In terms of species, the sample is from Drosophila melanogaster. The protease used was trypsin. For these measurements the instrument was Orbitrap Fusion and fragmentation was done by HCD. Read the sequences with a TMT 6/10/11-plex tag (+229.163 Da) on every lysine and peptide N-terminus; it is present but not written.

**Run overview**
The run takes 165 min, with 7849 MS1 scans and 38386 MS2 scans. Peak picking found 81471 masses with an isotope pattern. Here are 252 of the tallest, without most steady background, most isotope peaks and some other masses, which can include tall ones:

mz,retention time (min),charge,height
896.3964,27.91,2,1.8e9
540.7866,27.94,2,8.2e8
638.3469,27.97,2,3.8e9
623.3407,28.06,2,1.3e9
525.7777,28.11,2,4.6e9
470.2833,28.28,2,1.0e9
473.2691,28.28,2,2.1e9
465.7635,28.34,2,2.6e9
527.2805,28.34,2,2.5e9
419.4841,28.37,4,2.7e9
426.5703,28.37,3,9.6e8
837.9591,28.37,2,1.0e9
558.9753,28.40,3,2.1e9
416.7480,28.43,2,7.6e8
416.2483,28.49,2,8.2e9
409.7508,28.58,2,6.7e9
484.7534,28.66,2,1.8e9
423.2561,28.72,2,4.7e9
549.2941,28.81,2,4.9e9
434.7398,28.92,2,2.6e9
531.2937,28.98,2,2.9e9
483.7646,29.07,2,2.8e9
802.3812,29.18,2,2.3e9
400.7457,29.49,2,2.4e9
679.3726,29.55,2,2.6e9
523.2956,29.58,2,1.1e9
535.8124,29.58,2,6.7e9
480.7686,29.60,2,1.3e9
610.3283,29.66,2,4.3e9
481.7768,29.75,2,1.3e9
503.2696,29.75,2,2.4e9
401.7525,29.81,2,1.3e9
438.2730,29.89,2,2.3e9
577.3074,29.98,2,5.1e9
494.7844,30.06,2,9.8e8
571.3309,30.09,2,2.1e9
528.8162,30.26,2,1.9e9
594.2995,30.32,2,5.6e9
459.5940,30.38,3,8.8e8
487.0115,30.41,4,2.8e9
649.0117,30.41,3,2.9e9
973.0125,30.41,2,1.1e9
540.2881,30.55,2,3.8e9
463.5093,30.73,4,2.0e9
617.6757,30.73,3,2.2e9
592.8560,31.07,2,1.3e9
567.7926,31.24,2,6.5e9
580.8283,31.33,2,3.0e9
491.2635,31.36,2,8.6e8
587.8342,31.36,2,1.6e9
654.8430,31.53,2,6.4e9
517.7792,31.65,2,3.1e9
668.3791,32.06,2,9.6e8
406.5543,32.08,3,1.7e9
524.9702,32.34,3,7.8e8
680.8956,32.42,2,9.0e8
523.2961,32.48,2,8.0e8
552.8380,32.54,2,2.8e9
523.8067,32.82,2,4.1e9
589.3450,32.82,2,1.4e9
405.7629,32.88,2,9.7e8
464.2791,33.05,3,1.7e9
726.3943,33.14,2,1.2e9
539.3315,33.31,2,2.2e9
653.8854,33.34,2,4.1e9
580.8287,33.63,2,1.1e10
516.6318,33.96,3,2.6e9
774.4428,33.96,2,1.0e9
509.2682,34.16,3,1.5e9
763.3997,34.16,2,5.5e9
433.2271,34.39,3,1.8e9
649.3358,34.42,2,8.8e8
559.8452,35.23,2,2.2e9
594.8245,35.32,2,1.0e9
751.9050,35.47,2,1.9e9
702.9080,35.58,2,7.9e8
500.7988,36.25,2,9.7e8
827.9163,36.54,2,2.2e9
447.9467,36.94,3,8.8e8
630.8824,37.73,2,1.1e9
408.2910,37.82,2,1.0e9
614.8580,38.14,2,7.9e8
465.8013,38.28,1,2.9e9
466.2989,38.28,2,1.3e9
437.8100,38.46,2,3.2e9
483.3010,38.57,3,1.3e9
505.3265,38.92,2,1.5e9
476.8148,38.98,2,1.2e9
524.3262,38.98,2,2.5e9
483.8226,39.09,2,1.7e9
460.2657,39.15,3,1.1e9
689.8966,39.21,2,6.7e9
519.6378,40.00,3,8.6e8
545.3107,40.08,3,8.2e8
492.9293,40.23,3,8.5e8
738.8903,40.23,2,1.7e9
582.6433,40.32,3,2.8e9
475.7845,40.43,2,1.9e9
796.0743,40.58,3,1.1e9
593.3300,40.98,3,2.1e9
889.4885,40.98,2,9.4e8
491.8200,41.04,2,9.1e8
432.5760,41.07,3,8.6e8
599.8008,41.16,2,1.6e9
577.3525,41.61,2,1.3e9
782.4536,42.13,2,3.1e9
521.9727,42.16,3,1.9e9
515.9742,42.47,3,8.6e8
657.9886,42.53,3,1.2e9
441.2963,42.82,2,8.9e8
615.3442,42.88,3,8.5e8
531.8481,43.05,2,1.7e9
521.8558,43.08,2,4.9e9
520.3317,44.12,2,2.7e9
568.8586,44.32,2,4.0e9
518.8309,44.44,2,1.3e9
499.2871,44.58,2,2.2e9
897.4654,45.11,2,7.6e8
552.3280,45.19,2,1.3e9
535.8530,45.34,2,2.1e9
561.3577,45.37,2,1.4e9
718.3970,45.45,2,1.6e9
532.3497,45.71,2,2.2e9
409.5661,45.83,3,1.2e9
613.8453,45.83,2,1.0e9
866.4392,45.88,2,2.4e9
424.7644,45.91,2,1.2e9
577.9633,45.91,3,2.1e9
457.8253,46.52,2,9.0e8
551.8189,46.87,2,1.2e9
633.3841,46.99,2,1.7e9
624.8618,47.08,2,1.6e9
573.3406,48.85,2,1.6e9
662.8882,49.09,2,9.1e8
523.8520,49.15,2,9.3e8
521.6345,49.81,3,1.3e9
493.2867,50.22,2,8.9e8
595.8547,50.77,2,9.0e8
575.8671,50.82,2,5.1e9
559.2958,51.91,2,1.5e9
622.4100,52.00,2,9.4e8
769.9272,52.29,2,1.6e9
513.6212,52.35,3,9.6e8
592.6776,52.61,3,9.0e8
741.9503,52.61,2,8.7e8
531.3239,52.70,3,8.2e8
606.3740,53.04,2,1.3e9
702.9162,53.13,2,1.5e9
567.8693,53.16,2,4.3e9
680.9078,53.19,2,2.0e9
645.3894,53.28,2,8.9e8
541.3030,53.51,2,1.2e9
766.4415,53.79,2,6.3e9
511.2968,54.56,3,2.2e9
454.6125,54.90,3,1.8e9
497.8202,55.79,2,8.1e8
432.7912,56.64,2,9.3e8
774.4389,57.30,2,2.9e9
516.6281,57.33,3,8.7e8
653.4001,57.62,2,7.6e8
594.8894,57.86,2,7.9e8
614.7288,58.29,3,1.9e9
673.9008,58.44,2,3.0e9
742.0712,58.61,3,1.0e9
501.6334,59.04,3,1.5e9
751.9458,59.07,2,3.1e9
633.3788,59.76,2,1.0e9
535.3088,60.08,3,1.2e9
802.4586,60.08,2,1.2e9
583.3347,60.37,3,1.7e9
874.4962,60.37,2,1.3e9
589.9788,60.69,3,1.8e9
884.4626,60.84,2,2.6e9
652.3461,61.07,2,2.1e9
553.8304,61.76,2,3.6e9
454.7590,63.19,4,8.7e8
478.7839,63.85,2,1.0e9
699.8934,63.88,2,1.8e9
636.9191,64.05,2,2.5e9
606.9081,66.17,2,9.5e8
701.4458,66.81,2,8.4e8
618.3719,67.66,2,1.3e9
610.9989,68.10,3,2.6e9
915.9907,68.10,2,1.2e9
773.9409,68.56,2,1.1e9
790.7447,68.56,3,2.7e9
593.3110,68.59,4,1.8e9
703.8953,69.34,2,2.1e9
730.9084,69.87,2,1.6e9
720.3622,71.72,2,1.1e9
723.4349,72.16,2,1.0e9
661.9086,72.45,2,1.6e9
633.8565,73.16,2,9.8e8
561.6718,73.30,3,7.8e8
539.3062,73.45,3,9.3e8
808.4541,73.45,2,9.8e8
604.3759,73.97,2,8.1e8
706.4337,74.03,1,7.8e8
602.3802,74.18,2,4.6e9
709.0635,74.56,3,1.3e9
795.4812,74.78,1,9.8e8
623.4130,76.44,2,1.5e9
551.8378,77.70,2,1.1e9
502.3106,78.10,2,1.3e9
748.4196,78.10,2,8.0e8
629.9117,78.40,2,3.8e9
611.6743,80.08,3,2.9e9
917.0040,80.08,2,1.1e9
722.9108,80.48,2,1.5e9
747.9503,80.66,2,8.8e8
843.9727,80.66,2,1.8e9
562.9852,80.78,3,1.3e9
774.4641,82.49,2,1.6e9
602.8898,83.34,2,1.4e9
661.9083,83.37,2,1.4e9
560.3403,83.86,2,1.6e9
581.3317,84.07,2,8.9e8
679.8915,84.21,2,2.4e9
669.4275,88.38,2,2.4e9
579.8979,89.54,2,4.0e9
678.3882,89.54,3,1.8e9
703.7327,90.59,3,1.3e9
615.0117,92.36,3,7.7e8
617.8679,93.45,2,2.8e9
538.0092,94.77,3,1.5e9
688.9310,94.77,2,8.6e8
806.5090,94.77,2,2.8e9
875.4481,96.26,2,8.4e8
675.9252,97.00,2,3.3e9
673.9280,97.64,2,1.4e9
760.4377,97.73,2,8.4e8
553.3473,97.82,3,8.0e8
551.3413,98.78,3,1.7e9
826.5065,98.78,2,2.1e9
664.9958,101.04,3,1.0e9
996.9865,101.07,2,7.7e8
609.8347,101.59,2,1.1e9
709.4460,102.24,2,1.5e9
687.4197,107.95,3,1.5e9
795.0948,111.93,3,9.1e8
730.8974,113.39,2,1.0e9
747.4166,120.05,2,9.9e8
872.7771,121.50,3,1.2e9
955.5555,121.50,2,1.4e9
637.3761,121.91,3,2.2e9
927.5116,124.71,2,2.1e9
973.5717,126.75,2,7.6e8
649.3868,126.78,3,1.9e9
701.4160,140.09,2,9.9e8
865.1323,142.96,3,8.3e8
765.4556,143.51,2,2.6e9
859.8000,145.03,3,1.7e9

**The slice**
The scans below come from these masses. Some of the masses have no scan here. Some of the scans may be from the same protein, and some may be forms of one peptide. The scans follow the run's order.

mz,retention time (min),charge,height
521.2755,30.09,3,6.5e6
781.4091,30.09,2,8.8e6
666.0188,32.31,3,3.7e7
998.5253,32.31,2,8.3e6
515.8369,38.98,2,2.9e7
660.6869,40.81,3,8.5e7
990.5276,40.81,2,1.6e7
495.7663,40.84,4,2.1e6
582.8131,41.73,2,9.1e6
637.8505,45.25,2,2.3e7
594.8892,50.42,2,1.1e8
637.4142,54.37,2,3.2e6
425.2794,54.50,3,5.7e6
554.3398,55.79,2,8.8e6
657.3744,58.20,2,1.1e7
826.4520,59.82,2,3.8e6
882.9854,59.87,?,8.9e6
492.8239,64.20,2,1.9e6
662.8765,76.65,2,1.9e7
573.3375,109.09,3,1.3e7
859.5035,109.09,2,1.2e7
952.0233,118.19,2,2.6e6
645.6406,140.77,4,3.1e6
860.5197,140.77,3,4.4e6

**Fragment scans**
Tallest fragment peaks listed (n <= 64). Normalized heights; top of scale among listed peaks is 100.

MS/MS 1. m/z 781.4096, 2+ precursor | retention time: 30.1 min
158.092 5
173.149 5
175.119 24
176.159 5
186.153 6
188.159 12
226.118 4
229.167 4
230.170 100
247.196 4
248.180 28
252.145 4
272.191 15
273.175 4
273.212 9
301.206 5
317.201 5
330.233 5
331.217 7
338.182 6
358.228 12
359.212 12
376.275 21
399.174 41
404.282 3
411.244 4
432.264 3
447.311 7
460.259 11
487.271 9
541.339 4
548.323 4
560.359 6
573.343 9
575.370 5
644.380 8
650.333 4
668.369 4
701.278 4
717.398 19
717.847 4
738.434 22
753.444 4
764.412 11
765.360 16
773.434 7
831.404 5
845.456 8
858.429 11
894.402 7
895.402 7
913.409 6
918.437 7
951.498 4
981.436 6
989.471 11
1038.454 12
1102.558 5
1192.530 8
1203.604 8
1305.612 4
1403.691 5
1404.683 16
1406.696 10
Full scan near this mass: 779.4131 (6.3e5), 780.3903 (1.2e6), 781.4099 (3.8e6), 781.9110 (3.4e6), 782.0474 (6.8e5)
Assigned peaks: 175.12 [y1], 831.40 [y10], 918.44 [y11], 989.47 [y12], 1102.56 [y13], 1203.60 [y14], 359.21 [b1], 460.26 [b2], 573.34 [b3], 644.38 [b4], 845.46 [b7], 158.09 [y1-NH3], 331.22 [a1], 432.26 [a2], 230.17 [whole tag]
Matches:
1) ETIASGGVGGQGGSR, 0.99
Source protein: Non-specific lethal 1, isoform M (nsl1, E2QD16)

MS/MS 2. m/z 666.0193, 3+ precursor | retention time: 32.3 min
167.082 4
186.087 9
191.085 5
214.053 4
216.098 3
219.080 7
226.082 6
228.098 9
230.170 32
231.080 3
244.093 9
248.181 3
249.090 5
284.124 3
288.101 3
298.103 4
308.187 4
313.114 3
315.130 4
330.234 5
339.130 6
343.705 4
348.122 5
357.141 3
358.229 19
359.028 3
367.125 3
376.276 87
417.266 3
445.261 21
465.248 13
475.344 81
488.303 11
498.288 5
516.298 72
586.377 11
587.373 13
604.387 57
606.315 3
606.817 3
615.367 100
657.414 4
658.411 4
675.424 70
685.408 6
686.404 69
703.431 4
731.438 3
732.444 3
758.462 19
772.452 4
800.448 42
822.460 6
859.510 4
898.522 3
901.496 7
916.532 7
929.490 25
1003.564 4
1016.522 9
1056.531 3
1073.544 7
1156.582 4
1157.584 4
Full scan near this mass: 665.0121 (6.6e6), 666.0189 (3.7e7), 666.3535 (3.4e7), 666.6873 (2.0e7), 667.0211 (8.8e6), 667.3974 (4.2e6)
Assigned peaks: 376.28 [y1], 475.34 [y2], 604.39 [y3], 675.42 [y4], 822.46 [y5], 358.23 [b1], 445.26 [b2], 516.30 [b3], 615.37 [b4], 686.40 [b5], 800.45 [b6], 929.49 [b7], 1016.52 [b8], 1073.54 [b9], 586.38 [y3-H2O], 657.41 [y4-H2O], 758.46 [y5-CH4SO], 859.51 [y6-CH4SO], 916.53 [y7-CH4SO], 1003.56 [y8-CH4SO], 498.29 [b3-H2O], 1156.58 [b10-H2O], 330.23 [a1], 417.27 [a2], 488.30 [a3], 587.37 [a4], 658.41 [a5], 772.45 [a6], 901.50 [a7], 186.09 [int. AN], 191.09 [int. M[Oxidation]A-CO], 216.10 [int. NE-CO], 219.08 [int. M[Oxidation]A], 226.08 [int. NE-H2O], 231.08 [int. TM[Oxidation]-H2O], 244.09 [int. NE], 249.09 [int. TM[Oxidation]], 315.13 [int. ANE], 348.12 [int. M[Oxidation]AE], 230.17 [whole tag], 1157.58 [b10-H2O iso1]
Matches:
1) QSAVANESGTM[Oxidation]AEVK, 0.99
Source protein: LD44914p (Dmel\CG1635, Q95TK5)

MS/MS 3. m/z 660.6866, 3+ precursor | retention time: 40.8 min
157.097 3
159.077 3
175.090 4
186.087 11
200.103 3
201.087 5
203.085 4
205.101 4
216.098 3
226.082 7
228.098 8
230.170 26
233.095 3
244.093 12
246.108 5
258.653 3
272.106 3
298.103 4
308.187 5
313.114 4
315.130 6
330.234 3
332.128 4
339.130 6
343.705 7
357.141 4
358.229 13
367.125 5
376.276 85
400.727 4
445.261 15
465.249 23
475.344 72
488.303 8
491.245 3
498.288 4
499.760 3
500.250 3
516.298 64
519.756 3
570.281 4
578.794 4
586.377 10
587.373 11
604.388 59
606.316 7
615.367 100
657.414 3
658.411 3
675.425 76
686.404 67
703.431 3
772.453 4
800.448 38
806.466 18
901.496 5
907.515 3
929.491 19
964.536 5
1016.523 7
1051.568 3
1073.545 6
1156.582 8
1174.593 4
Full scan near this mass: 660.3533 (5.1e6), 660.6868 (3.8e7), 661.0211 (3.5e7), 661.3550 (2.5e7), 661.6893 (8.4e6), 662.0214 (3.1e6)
Against scan 2, the neutral mass is about 16.00 Da lighter. Shared peaks include scan 2's b6, b7, b8, b9, y1, y2, y3 and y4. Moved by the same mass: scan 2's y5 to 806.47.
Assigned peaks: 376.28 [y1], 475.34 [y2], 604.39 [y3], 675.43 [y4], 806.47 [y5], 907.52 [y6], 964.54 [y7], 1051.57 [y8], 358.23 [b1], 445.26 [b2], 516.30 [b3], 615.37 [b4], 686.40 [b5], 800.45 [b6], 929.49 [b7], 1016.52 [b8], 1073.55 [b9], 1174.59 [b10], 586.38 [y3-H2O], 657.41 [y4-H2O], 498.29 [b3-H2O], 1156.58 [b10-H2O], 330.23 [a1], 488.30 [a3], 587.37 [a4], 658.41 [a5], 772.45 [a6], 901.50 [a7], 159.08 [int. SA], 175.09 [int. MA-CO], 186.09 [int. AN], 201.09 [int. AE], 203.09 [int. MA], 205.10 [int. TM-CO], 216.10 [int. NE-CO], 226.08 [int. NE-H2O], 228.10 [int. SGT-H2O], 233.10 [int. TM], 244.09 [int. NE], 246.11 [int. SGT], 315.13 [int. ANE], 332.13 [int. MAE], 230.17 [whole tag]
Matches:
1) QSAVANESGTMAEVK, 0.99
Source protein: LD44914p (Dmel\CG1635, Q95TK5)

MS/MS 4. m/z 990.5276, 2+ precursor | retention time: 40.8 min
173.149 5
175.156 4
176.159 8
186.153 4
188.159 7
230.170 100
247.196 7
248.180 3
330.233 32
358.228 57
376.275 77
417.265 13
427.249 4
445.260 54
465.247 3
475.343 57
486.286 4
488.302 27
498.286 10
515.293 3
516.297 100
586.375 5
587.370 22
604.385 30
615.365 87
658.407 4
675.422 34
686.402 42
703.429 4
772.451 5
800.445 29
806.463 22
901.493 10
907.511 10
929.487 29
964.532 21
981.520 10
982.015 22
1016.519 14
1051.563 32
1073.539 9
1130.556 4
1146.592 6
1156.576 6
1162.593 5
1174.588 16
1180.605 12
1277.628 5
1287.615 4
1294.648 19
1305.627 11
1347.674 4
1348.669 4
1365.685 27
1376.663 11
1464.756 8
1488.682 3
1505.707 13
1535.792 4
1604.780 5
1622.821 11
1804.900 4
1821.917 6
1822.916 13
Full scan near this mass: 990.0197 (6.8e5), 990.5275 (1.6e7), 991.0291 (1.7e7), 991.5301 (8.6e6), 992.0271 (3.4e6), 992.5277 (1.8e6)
The same neutral mass as scan 3, at another charge and at about the same time. Shared peaks include scan 3's y1, y2, y3, y4, y5, y6, y7 and y8.
Assigned peaks: 376.28 [y1], 475.34 [y2], 604.39 [y3], 675.42 [y4], 806.46 [y5], 907.51 [y6], 964.53 [y7], 1051.56 [y8], 1180.61 [y9], 1294.65 [y10], 1365.69 [y11], 1464.76 [y12], 1535.79 [y13], 1622.82 [y14], 358.23 [b1], 445.26 [b2], 516.30 [b3], 615.37 [b4], 686.40 [b5], 800.45 [b6], 929.49 [b7], 1016.52 [b8], 1073.54 [b9], 1174.59 [b10], 1305.63 [b11], 1376.66 [b12], 1505.71 [b13], 1604.78 [b14], 586.38 [y3-H2O], 1162.59 [y9-H2O], 1277.63 [y10-NH3], 1347.67 [y11-H2O], 1348.67 [y11-NH3], 427.25 [b2-H2O], 498.29 [b3-H2O], 1156.58 [b10-H2O], 1287.62 [b11-H2O], 1488.68 [b13-NH3], 330.23 [a1], 417.27 [a2], 488.30 [a3], 587.37 [a4], 658.41 [a5], 772.45 [a6], 901.49 [a7], 1146.59 [a10], 981.52 [parent-H2O++], 982.02 [parent-NH3++], 230.17 [whole tag]
Matches:
1) QSAVANESGTMAEVK, 0.99
Source protein: LD44914p (Dmel\CG1635, Q95TK5)

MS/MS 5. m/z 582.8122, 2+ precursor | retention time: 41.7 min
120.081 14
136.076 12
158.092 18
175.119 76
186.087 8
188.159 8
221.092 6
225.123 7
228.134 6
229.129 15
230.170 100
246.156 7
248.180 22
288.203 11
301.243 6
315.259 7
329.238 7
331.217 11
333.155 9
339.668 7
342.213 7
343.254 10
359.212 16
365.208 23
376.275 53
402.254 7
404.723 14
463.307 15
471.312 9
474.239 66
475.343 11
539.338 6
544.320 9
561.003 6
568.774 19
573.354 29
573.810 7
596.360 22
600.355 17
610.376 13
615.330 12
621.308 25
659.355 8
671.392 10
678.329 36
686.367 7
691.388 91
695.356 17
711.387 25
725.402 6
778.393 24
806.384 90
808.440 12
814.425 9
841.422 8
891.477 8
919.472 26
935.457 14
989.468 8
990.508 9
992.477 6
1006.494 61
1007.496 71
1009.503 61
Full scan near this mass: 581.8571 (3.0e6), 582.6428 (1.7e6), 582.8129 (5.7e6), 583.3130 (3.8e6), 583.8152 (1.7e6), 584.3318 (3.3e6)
Assigned peaks: 175.12 [y1], 246.16 [y2], 544.32 [y5], 691.39 [y6], 359.21 [b1], 474.24 [b2], 621.31 [b3], 678.33 [b4], 806.38 [b5], 919.47 [b6], 990.51 [b7], 158.09 [y1-NH3], 229.13 [y2-NH3], 342.21 [y3-NH3], 331.22 [a1], 778.39 [a5], 891.48 [a6], 573.81 [parent-H2O++], 333.16 [int. FGQ], 120.08 [F immonium], 230.17 [whole tag]
Matches:
1) EDFGQLAR, 0.99
Source protein: Esterase-6 (Est-6, P08171)

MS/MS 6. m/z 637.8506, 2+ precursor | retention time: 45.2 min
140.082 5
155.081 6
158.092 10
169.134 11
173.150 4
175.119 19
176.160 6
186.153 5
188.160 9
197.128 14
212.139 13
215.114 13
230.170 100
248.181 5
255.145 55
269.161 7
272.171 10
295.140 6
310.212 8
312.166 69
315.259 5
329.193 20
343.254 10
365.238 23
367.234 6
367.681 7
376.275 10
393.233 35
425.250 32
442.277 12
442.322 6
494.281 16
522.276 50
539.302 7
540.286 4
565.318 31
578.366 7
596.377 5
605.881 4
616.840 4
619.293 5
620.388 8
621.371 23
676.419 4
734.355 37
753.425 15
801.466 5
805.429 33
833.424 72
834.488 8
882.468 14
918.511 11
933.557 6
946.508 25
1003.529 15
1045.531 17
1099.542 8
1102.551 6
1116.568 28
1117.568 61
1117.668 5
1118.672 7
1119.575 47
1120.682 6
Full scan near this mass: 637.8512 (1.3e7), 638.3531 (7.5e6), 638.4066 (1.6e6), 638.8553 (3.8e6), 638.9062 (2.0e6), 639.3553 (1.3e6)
Assigned peaks: 175.12 [y1], 272.17 [y2], 329.19 [y3], 442.28 [y4], 753.43 [y7], 882.47 [y8], 393.23 [b1], 522.28 [b2], 734.36 [b4], 833.42 [b5], 946.51 [b6], 1003.53 [b7], 158.09 [y1-NH3], 255.15 [y2-NH3], 312.17 [y3-NH3], 425.25 [y4-NH3], 621.37 [y6-NH3], 619.29 [b3-H2O], 365.24 [a1], 494.28 [a2], 805.43 [a5], 918.51 [a6], 155.08 [int. GP], 169.13 [int. PV-CO], 197.13 [int. PV], 310.21 [int. PVL], 367.23 [int. PVLG], 230.17 [whole tag]
Matches:
1) YEDPVLGPR, 0.98
Source protein: leucine--tRNA ligase (LeuRS, Q8MRF8)
Likely also present: LVSASNVK, charge 2, m/z 638.41; its peaks: 376.28 [y1], 442.32 [b2], 676.42 [y4], 801.47 [b6], 834.49 [y6], 933.56 [y7]

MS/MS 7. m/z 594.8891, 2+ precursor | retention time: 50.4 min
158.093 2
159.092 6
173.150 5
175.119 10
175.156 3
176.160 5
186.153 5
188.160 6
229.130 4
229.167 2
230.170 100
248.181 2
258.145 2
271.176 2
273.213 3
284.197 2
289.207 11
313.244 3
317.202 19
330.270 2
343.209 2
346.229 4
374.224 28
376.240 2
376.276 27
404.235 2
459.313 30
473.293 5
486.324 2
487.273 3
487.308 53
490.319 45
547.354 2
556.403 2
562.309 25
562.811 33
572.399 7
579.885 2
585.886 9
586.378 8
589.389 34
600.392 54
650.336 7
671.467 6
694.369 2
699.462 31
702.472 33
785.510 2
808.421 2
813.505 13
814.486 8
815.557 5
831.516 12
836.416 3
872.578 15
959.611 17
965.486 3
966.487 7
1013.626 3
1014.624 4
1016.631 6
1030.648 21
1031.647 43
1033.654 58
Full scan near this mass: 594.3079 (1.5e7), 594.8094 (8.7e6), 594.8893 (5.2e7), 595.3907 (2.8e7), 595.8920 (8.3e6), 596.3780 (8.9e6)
Assigned peaks: 376.28 [y1], 490.32 [y2], 589.39 [y3], 702.47 [y4], 815.56 [y5], 872.58 [y6], 317.20 [b1], 374.22 [b2], 487.31 [b3], 600.39 [b4], 699.46 [b5], 813.51 [b6], 473.29 [y2-NH3], 289.21 [a1], 346.23 [a2], 459.31 [a3], 572.40 [a4], 671.47 [a5], 785.51 [a6], 585.89 [parent-H2O++], 586.38 [parent-NH3++], 284.20 [int. GIL], 230.17 [whole tag]
Matches:
1) SGILVNK, 0.99
Source protein: Succinate--CoA ligase [GDP-forming] subunit beta, mitochondrial (ScsbetaG, Q9V470)

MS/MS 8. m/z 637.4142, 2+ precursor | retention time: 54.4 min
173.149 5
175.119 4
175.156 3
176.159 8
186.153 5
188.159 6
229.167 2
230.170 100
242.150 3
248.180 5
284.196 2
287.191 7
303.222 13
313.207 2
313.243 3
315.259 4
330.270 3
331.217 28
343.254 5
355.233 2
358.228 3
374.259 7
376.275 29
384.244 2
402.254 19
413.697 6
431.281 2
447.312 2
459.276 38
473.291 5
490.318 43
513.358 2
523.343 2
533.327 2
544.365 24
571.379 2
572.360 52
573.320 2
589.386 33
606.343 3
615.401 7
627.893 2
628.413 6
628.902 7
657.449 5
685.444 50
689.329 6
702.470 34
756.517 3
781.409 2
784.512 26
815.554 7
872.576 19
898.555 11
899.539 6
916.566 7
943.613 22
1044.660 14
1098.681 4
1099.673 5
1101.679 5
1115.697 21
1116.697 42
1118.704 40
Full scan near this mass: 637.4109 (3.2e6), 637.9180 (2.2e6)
Assigned peaks: 376.28 [y1], 490.32 [y2], 589.39 [y3], 702.47 [y4], 815.55 [y5], 872.58 [y6], 943.61 [y7], 331.22 [b1], 402.25 [b2], 459.28 [b3], 572.36 [b4], 685.44 [b5], 784.51 [b6], 898.56 [b7], 473.29 [y2-NH3], 571.38 [y3-H2O], 384.24 [b2-H2O], 303.22 [a1], 374.26 [a2], 431.28 [a3], 544.37 [a4], 657.45 [a5], 756.52 [a6], 628.41 [parent-H2O++], 628.90 [parent-NH3++], 242.15 [int. AGI], 284.20 [int. GIL], 355.23 [int. AGIL], 230.17 [whole tag]
Matches:
1) TAGILVNK, 0.99
Source protein: Aluminum tubes, isoform G (alt, Q960Y8)

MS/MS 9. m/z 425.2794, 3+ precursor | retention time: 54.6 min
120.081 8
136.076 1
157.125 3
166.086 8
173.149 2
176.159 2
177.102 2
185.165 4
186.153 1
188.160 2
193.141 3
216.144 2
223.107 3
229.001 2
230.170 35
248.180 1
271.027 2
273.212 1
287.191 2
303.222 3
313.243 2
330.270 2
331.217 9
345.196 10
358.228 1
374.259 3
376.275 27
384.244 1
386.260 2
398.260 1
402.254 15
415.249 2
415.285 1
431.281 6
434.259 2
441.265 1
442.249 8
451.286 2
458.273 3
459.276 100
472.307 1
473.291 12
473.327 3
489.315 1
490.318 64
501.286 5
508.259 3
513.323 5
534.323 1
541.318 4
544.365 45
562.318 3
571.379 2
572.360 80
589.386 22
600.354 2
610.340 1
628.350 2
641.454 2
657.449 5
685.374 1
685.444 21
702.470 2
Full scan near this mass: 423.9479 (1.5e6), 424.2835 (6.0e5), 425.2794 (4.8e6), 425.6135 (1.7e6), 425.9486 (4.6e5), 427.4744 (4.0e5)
The same neutral mass as scan 8, in a different charge state and at about the same time. Recurring here: that scan's b2, b3, b4, b5, y1, y2, y3 and y4.
Assigned peaks: 376.28 [y1], 490.32 [y2], 589.39 [y3], 702.47 [y4], 472.31 [y7++], 331.22 [b1], 402.25 [b2], 459.28 [b3], 572.36 [b4], 685.44 [b5], 473.29 [y2-NH3], 571.38 [y3-H2O], 384.24 [b2-H2O], 441.27 [b3-H2O], 303.22 [a1], 374.26 [a2], 431.28 [a3], 544.37 [a4], 657.45 [a5], 230.17 [whole tag]
Matches:
1) TAGILVNK, 0.99
Source protein: Aluminum tubes, isoform G (alt, Q960Y8)

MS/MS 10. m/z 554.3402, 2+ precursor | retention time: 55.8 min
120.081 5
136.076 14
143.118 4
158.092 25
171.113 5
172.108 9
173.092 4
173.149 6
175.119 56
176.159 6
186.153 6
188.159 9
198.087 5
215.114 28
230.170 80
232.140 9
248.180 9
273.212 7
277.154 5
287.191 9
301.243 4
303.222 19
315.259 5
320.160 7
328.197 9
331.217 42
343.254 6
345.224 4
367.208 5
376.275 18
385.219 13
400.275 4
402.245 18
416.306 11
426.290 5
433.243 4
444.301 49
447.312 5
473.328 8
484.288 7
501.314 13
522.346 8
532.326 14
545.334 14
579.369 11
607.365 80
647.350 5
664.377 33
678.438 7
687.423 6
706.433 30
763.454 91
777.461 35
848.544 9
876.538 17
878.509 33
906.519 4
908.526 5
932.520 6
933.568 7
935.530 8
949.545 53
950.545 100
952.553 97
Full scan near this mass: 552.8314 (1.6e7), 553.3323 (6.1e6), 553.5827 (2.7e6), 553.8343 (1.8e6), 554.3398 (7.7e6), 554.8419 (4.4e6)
Assigned peaks: 175.12 [y1], 232.14 [y2], 345.22 [y3], 402.25 [y4], 501.31 [y5], 664.38 [y6], 777.46 [y7], 331.22 [b1], 444.30 [b2], 607.37 [b3], 706.43 [b4], 763.45 [b5], 876.54 [b6], 933.57 [b7], 158.09 [y1-NH3], 215.11 [y2-NH3], 328.20 [y3-NH3], 385.22 [y4-NH3], 484.29 [y5-NH3], 647.35 [y6-NH3], 426.29 [b2-H2O], 303.22 [a1], 416.31 [a2], 579.37 [a3], 678.44 [a4], 848.54 [a6], 545.33 [parent-H2O++], 143.12 [int. GL-CO], 171.11 [int. GL], 277.15 [int. IY], 320.16 [int. YVG], 433.24 [int. IYVG], 136.08 [Y immonium], 230.17 [whole tag]
Matches:
1) TIYVGLGR, 0.99
Source protein: GH27759p (Dmel\CG1136, Q9VZJ2)

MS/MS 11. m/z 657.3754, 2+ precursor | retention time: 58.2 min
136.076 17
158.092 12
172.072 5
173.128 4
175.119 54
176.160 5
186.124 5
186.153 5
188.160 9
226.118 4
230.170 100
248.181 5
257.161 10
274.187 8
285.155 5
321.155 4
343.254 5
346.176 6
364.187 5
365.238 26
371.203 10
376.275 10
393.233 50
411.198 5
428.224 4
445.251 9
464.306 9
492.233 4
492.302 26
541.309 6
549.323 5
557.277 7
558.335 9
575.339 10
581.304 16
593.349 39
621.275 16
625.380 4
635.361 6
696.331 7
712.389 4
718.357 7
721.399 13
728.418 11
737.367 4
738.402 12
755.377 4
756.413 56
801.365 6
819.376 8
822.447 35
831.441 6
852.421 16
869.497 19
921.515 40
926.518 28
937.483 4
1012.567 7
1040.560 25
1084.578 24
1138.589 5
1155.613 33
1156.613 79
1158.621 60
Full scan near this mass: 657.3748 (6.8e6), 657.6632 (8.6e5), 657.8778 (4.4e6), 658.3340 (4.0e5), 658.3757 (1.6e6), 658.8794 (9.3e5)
Assigned peaks: 175.12 [y1], 274.19 [y2], 445.25 [y4], 558.34 [y5], 721.40 [y6], 822.45 [y7], 921.52 [y8], 393.23 [b1], 492.30 [b2], 593.35 [b3], 756.41 [b4], 869.50 [b5], 926.52 [b6], 1040.56 [b7], 158.09 [y1-NH3], 257.16 [y2-NH3], 371.20 [y3-NH3], 428.22 [y4-NH3], 541.31 [y5-NH3], 575.34 [b3-H2O], 738.40 [b4-H2O], 365.24 [a1], 464.31 [a2], 728.42 [a4], 1012.57 [a7], 172.07 [int. GN], 285.16 [int. LGN], 346.18 [int. VTY-H2O], 364.19 [int. VTY], 136.08 [Y immonium], 230.17 [whole tag]
Matches:
1) YVTYLGNVR, 0.99
Source protein: LD44914p (Dmel\CG1635, Q95TK5)

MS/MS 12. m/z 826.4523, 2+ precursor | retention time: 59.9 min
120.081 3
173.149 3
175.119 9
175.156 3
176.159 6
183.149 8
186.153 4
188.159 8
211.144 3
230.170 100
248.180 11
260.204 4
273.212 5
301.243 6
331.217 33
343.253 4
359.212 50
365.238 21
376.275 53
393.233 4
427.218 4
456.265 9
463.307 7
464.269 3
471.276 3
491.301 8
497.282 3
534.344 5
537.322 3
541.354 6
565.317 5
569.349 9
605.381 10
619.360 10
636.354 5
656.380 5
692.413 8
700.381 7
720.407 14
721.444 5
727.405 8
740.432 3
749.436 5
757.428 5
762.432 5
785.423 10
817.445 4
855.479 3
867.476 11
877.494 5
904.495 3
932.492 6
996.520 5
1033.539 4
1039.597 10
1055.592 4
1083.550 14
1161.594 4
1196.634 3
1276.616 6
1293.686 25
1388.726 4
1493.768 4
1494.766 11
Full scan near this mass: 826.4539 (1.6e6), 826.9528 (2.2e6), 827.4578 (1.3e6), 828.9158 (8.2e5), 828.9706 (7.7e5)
Assigned peaks: 376.28 [y1], 491.30 [y2], 619.36 [y3], 720.41 [y4], 867.48 [y5], 996.52 [y6], 1083.55 [y7], 1196.63 [y8], 1293.69 [y9], 359.21 [b1], 456.27 [b2], 569.35 [b3], 656.38 [b4], 785.42 [b5], 932.49 [b6], 1033.54 [b7], 1161.59 [b8], 1276.62 [b9], 331.22 [a1], 541.35 [a3], 757.43 [a5], 904.50 [a6], 817.45 [parent-H2O++], 183.15 [int. PI-CO], 211.14 [int. PI], 427.22 [int. PISE], 120.08 [F immonium], 230.17 [whole tag]
Matches:
1) EPISEFTQDK, 0.99
Source protein: Putative sodium-coupled neutral amino acid transporter 11 (Dmel\CG13743, Q8MRD1)

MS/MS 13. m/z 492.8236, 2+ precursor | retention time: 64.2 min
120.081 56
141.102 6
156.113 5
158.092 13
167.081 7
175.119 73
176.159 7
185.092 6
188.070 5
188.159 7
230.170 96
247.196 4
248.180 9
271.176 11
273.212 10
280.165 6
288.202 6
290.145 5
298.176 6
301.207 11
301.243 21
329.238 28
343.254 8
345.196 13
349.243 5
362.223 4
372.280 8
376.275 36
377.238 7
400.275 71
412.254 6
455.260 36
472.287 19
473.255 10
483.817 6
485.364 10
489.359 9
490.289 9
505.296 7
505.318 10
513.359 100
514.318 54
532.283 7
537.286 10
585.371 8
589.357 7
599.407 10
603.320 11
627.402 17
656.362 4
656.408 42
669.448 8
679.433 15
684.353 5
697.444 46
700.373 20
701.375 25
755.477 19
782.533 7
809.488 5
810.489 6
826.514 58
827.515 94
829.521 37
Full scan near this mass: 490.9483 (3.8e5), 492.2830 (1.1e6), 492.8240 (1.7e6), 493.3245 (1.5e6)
Assigned peaks: 175.12 [y1], 288.20 [y2], 472.29 [y4], 585.37 [y5], 656.41 [y6], 329.24 [b1], 400.28 [b2], 513.36 [b3], 697.44 [b5], 158.09 [y1-NH3], 271.18 [y2-NH3], 455.26 [y4-NH3], 679.43 [b5-H2O], 301.24 [a1], 372.28 [a2], 485.36 [a3], 669.45 [a5], 483.82 [parent-H2O++], 280.17 [int. LPS-H2O], 298.18 [int. LPS], 230.17 [whole tag]
Matches:
1) VALPSLR, 0.95
Source protein: GH14734p (Dmel\CG3088, Q9VT15)

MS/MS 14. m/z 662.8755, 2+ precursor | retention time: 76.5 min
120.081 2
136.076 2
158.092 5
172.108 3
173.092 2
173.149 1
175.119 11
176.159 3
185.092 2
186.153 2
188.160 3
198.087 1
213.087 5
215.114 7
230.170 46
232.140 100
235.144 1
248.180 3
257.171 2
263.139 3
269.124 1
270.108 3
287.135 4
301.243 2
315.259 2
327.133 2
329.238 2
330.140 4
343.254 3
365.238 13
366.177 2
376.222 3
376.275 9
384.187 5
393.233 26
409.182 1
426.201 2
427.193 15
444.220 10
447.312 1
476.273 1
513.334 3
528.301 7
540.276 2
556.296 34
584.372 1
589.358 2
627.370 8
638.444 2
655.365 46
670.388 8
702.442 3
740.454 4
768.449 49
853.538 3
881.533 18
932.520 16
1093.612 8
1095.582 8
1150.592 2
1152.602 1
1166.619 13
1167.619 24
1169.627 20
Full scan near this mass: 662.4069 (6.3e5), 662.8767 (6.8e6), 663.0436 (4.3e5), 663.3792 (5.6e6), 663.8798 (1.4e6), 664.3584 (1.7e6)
Assigned peaks: 175.12 [y1], 232.14 [y2], 444.22 [y4], 670.39 [y6], 932.52 [y8], 393.23 [b1], 556.30 [b2], 655.37 [b3], 768.45 [b4], 881.53 [b5], 1093.61 [b7], 158.09 [y1-NH3], 215.11 [y2-NH3], 330.14 [y3-NH3], 427.19 [y4-NH3], 540.28 [y5-NH3], 376.22 [y7-H2O++], 365.24 [a1], 528.30 [a2], 627.37 [a3], 740.45 [a4], 853.54 [a5], 185.09 [int. PD-CO], 213.09 [int. PD], 235.14 [int. YV-CO], 263.14 [int. YV], 270.11 [int. PDG], 136.08 [Y immonium], 230.17 [whole tag]
Matches:
1) YYVLLPDGR, 0.99
Source protein: Cuticular protein 56F (Cpr56F, Q7JZJ3)

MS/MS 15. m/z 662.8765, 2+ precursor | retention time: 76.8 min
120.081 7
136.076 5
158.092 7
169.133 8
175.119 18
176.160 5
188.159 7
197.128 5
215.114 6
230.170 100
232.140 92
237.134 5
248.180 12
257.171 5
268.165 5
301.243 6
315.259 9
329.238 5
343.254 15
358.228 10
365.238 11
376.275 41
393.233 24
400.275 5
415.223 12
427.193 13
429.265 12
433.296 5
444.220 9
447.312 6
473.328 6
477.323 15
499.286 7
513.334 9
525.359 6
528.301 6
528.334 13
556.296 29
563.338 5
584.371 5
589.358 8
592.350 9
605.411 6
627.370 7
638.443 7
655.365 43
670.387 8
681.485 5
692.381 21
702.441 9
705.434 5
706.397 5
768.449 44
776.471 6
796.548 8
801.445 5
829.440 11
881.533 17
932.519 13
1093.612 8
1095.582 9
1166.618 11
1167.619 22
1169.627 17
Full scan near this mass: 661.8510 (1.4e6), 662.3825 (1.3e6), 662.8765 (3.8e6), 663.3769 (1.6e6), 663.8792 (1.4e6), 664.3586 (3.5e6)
Same precursor as scan 14 and at about the same time. Recurring here: scan 14's b4, b5, b7, y1, y2, y4, y6 and y8.
Assigned peaks: 175.12 [y1], 232.14 [y2], 444.22 [y4], 670.39 [y6], 932.52 [y8], 393.23 [b1], 556.30 [b2], 655.37 [b3], 768.45 [b4], 881.53 [b5], 1093.61 [b7], 158.09 [y1-NH3], 215.11 [y2-NH3], 427.19 [y4-NH3], 365.24 [a1], 528.30 [a2], 627.37 [a3], 136.08 [Y immonium], 230.17 [whole tag]
Matches:
1) YYVLLPDGR, 0.99
Source protein: Cuticular protein 56F (Cpr56F, Q7JZJ3)

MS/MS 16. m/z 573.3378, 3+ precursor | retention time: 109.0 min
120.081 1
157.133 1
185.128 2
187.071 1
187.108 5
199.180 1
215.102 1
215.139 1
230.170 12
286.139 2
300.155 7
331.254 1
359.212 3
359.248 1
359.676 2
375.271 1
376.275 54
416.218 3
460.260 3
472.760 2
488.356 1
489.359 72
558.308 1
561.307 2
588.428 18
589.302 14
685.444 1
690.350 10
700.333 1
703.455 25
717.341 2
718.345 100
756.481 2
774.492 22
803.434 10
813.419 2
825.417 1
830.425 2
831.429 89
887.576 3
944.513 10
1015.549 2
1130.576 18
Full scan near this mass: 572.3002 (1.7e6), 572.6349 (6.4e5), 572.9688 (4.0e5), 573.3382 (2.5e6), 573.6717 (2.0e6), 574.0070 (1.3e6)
Assigned peaks: 376.28 [y1], 489.36 [y2], 588.43 [y3], 703.46 [y4], 774.49 [y5], 887.58 [y6], 359.21 [b1], 460.26 [b2], 589.30 [b3], 718.35 [b4], 831.43 [b5], 944.51 [b6], 1015.55 [b7], 1130.58 [b8], 359.25 [y1-NH3], 685.44 [y4-H2O], 756.48 [y5-H2O], 700.33 [b4-H2O], 813.42 [b5-H2O], 561.31 [a3], 690.35 [a4], 803.43 [a5], 157.13 [int. IA-CO], 185.13 [int. IA], 187.07 [int. AD], 187.11 [int. DV-CO], 215.10 [int. DV], 286.14 [int. ADV], 300.16 [int. IAD], 230.17 [whole tag]
Matches:
1) ETEEIIADVLK, 0.99
Source protein: Eukaryotic translation initiation factor 6 (eIF6, P56538)

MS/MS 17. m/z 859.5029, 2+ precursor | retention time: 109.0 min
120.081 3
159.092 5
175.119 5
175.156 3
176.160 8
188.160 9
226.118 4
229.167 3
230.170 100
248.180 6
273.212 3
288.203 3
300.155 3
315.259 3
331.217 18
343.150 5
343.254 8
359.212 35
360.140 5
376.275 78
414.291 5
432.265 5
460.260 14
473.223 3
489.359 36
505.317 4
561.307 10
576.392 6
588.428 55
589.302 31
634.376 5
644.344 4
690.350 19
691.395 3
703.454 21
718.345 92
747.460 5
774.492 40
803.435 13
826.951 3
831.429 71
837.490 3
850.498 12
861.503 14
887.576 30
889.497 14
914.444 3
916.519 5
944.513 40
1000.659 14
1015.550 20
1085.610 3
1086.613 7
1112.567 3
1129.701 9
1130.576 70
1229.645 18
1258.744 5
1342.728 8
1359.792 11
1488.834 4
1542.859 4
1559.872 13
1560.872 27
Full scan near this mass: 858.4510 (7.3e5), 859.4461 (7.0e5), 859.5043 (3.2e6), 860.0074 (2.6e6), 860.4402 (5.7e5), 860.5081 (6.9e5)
The same neutral mass as scan 16, at another charge and at about the same time. The peaks in common include scan 16's b7, b8, y1, y2, y3, y4, y5 and y6.
Assigned peaks: 376.28 [y1], 489.36 [y2], 588.43 [y3], 703.45 [y4], 774.49 [y5], 887.58 [y6], 1000.66 [y7], 1129.70 [y8], 1258.74 [y9], 1359.79 [y10], 359.21 [b1], 460.26 [b2], 589.30 [b3], 718.35 [b4], 831.43 [b5], 944.51 [b6], 1015.55 [b7], 1130.58 [b8], 1229.65 [b9], 1342.73 [b10], 1112.57 [b8-H2O], 331.22 [a1], 432.27 [a2], 561.31 [a3], 690.35 [a4], 803.44 [a5], 916.52 [a6], 850.50 [parent-H2O++], 300.16 [int. IAD], 360.14 [int. TEE], 473.22 [int. TEEI], 230.17 [whole tag]
Matches:
1) ETEEIIADVLK, 0.99
Source protein: Eukaryotic translation initiation factor 6 (eIF6, P56538)

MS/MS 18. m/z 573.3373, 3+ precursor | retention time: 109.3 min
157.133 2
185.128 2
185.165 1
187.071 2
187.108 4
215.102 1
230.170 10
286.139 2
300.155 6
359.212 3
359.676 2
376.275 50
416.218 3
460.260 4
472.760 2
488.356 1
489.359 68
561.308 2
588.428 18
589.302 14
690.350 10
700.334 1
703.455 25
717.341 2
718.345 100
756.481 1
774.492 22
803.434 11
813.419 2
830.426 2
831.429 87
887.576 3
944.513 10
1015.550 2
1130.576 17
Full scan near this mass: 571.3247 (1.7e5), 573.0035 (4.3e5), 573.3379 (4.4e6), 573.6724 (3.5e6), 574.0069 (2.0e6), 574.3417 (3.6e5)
Same neutral mass as scan 17, at another charge and at about the same time. Recurring here: that scan's b7, b8, y1, y2, y3, y4, y5 and y6.
Assigned peaks: 376.28 [y1], 489.36 [y2], 588.43 [y3], 703.46 [y4], 774.49 [y5], 887.58 [y6], 359.21 [b1], 460.26 [b2], 589.30 [b3], 718.35 [b4], 831.43 [b5], 944.51 [b6], 1015.55 [b7], 1130.58 [b8], 756.48 [y5-H2O], 700.33 [b4-H2O], 813.42 [b5-H2O], 561.31 [a3], 690.35 [a4], 803.43 [a5], 157.13 [int. IA-CO], 185.13 [int. IA], 187.07 [int. AD], 187.11 [int. DV-CO], 215.10 [int. DV], 286.14 [int. ADV], 300.16 [int. IAD], 230.17 [whole tag]
Matches:
1) ETEEIIADVLK, 0.99
Source protein: Eukaryotic translation initiation factor 6 (eIF6, P56538)

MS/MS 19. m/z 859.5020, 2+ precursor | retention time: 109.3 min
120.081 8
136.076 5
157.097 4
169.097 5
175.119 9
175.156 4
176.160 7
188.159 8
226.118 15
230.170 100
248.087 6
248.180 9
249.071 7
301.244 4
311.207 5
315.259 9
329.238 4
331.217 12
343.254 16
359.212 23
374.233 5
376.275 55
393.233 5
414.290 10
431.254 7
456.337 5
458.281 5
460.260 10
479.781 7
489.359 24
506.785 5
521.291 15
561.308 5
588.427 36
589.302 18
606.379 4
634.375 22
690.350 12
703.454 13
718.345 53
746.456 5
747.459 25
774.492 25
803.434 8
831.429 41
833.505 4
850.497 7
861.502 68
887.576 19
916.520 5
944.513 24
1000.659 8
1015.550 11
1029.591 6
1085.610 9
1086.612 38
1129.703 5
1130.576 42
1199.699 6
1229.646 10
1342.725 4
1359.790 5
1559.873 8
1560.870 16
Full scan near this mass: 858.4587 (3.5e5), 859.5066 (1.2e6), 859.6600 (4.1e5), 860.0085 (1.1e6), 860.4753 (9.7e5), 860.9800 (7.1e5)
The same neutral mass as scan 18, in a different charge state and at about the same time. Shared peaks include that scan's b7, b8, y1, y2, y3, y4, y5 and y6.
Assigned peaks: 376.28 [y1], 489.36 [y2], 588.43 [y3], 703.45 [y4], 774.49 [y5], 887.58 [y6], 1000.66 [y7], 1129.70 [y8], 1359.79 [y10], 359.21 [b1], 460.26 [b2], 589.30 [b3], 718.35 [b4], 831.43 [b5], 944.51 [b6], 1015.55 [b7], 1130.58 [b8], 1229.65 [b9], 1342.73 [b10], 331.22 [a1], 561.31 [a3], 690.35 [a4], 803.43 [a5], 916.52 [a6], 850.50 [parent-H2O++], 230.17 [whole tag]
Matches:
1) ETEEIIADVLK, 0.99
Source protein: Eukaryotic translation initiation factor 6 (eIF6, P56538)

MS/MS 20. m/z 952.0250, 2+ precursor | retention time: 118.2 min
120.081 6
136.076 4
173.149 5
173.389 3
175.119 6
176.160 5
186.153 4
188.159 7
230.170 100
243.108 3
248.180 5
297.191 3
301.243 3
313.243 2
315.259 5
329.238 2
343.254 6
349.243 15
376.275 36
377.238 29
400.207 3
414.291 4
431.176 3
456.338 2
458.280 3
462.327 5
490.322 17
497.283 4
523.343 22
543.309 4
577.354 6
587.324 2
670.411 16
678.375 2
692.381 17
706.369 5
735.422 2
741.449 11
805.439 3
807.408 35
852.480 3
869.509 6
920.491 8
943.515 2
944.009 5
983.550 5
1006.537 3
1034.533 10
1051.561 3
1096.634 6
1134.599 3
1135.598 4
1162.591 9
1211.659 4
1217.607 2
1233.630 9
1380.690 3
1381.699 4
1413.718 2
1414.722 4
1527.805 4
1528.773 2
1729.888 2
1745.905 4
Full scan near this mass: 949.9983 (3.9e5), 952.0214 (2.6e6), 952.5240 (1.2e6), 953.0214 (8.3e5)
Assigned peaks: 376.28 [y1], 523.34 [y2], 670.41 [y3], 741.45 [y4], 869.51 [y5], 983.55 [y6], 1096.63 [y7], 1211.66 [y8], 1413.72 [y10], 377.24 [b1], 490.32 [b2], 577.35 [b3], 692.38 [b4], 807.41 [b5], 920.49 [b6], 1034.53 [b7], 1162.59 [b8], 1233.63 [b9], 1380.69 [b10], 852.48 [y5-NH3], 349.24 [a1], 462.33 [a2], 1006.54 [a7], 1134.60 [a8], 943.52 [parent-NH3++], 243.11 [int. NQ], 431.18 [int. LSDD], 120.08 [F immonium], 230.17 [whole tag], 944.01 [parent-NH3++ iso1], 1135.60 [a8 iso1], 1381.70 [b10 iso1]
Matches:
1) FLSDDLNQAFFK, 0.99
Source protein: Inositol 1,4,5-trisphosphate receptor (Itpr, P29993)

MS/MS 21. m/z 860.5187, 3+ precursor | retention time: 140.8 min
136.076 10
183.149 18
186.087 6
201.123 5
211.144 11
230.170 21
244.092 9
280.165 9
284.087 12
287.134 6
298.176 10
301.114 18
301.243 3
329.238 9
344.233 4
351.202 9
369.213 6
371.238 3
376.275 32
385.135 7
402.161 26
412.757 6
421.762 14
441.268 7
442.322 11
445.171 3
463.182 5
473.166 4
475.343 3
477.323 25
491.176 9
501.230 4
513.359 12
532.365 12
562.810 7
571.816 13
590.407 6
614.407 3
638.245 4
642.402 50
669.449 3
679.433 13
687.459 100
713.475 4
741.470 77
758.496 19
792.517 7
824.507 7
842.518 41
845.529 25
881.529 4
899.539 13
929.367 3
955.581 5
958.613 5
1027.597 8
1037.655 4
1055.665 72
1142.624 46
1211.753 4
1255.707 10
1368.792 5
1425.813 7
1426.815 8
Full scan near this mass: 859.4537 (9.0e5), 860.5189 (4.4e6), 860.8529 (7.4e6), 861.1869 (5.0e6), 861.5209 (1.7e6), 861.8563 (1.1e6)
Assigned peaks: 376.28 [y1], 477.32 [y2], 590.41 [y3], 687.46 [y4], 344.23 [y4++], 758.50 [y5], 845.53 [y6], 958.61 [y7], 1055.67 [y8], 1211.75 [y10], 329.24 [b1], 442.32 [b2], 513.36 [b3], 642.40 [b4], 741.47 [b5], 842.52 [b6], 899.54 [b7], 1027.60 [b8], 1142.62 [b9], 1255.71 [b10], 1368.79 [b11], 1425.81 [b12], 669.45 [y4-H2O], 371.24 [y5-NH3++], 1037.66 [y8-H2O], 824.51 [b6-H2O], 881.53 [b7-H2O], 301.24 [a1], 614.41 [a4], 713.48 [a5], 183.15 [int. PL-CO], 186.09 [int. GQ], 201.12 [int. VT], 211.14 [int. PL], 244.09 [int. QD], 280.17 [int. PLS-H2O], 287.13 [int. TGQ], 298.18 [int. PLS], 301.11 [int. GQD], 369.21 [int. PLSA], 402.16 [int. TGQD], 230.17 [whole tag], 1426.82 [b12 iso1]
Matches:
1) VLAEVTGQDLLGVPLSAPLTK, 0.99
Source protein: leucine--tRNA ligase (LeuRS, Q8MRF8)

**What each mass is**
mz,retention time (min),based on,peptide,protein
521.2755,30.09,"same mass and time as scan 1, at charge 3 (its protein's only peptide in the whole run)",ETIASGGVGGQGGSR,nsl1 (rests on one peptide)
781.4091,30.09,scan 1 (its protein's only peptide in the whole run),ETIASGGVGGQGGSR,nsl1 (rests on one peptide)
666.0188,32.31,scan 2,QSAVANESGTM[Oxidation]AEVK,LD44914p (Q95TK5)
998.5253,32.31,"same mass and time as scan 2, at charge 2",QSAVANESGTM[Oxidation]AEVK,LD44914p (Q95TK5)
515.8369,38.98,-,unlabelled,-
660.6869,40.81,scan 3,QSAVANESGTMAEVK,LD44914p (Q95TK5)
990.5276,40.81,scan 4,QSAVANESGTMAEVK,LD44914p (Q95TK5)
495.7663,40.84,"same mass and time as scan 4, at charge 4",QSAVANESGTMAEVK,LD44914p (Q95TK5)
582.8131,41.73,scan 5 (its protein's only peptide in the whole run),EDFGQLAR,Est-6 (rests on one peptide)
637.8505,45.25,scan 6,YEDPVLGPR,LeuRS
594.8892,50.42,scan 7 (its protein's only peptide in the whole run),SGILVNK,ScsbetaG (rests on one peptide)
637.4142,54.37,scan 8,TAGILVNK,alt
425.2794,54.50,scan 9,TAGILVNK,alt
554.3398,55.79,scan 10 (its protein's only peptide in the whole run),TIYVGLGR,GH27759p (Q9VZJ2) (rests on one peptide)
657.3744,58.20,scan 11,YVTYLGNVR,LD44914p (Q95TK5)
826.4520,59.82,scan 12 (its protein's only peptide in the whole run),EPISEFTQDK,Putative sodium-coupled neutral amino acid transporter 11 (Q8MRD1) (rests on one peptide)
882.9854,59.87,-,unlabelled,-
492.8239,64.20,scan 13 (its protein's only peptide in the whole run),VALPSLR,GH14734p (Q9VT15) (rests on one peptide)
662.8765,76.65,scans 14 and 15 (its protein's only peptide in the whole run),YYVLLPDGR,Cpr56F (rests on one peptide)
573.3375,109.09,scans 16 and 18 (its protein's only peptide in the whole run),ETEEIIADVLK,eIF6 (rests on one peptide)
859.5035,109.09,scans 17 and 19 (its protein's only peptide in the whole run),ETEEIIADVLK,eIF6 (rests on one peptide)
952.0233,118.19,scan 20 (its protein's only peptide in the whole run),FLSDDLNQAFFK,Itpr (rests on one peptide)
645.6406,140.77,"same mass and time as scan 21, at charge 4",VLAEVTGQDLLGVPLSAPLTK,LeuRS
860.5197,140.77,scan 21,VLAEVTGQDLLGVPLSAPLTK,LeuRS

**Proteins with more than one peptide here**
- Scans 2, 3, 4 and 11: 2 peptides of LD44914p (Dmel\CG1635, Q95TK5). These scans cover residues 47-61 and 120-128 of its 448 residues.
- Scans 6 and 21: 2 peptides of leucine--tRNA ligase (LeuRS, Q8MRF8). These scans cover residues 348-368 and 1125-1133 of its 1182 residues.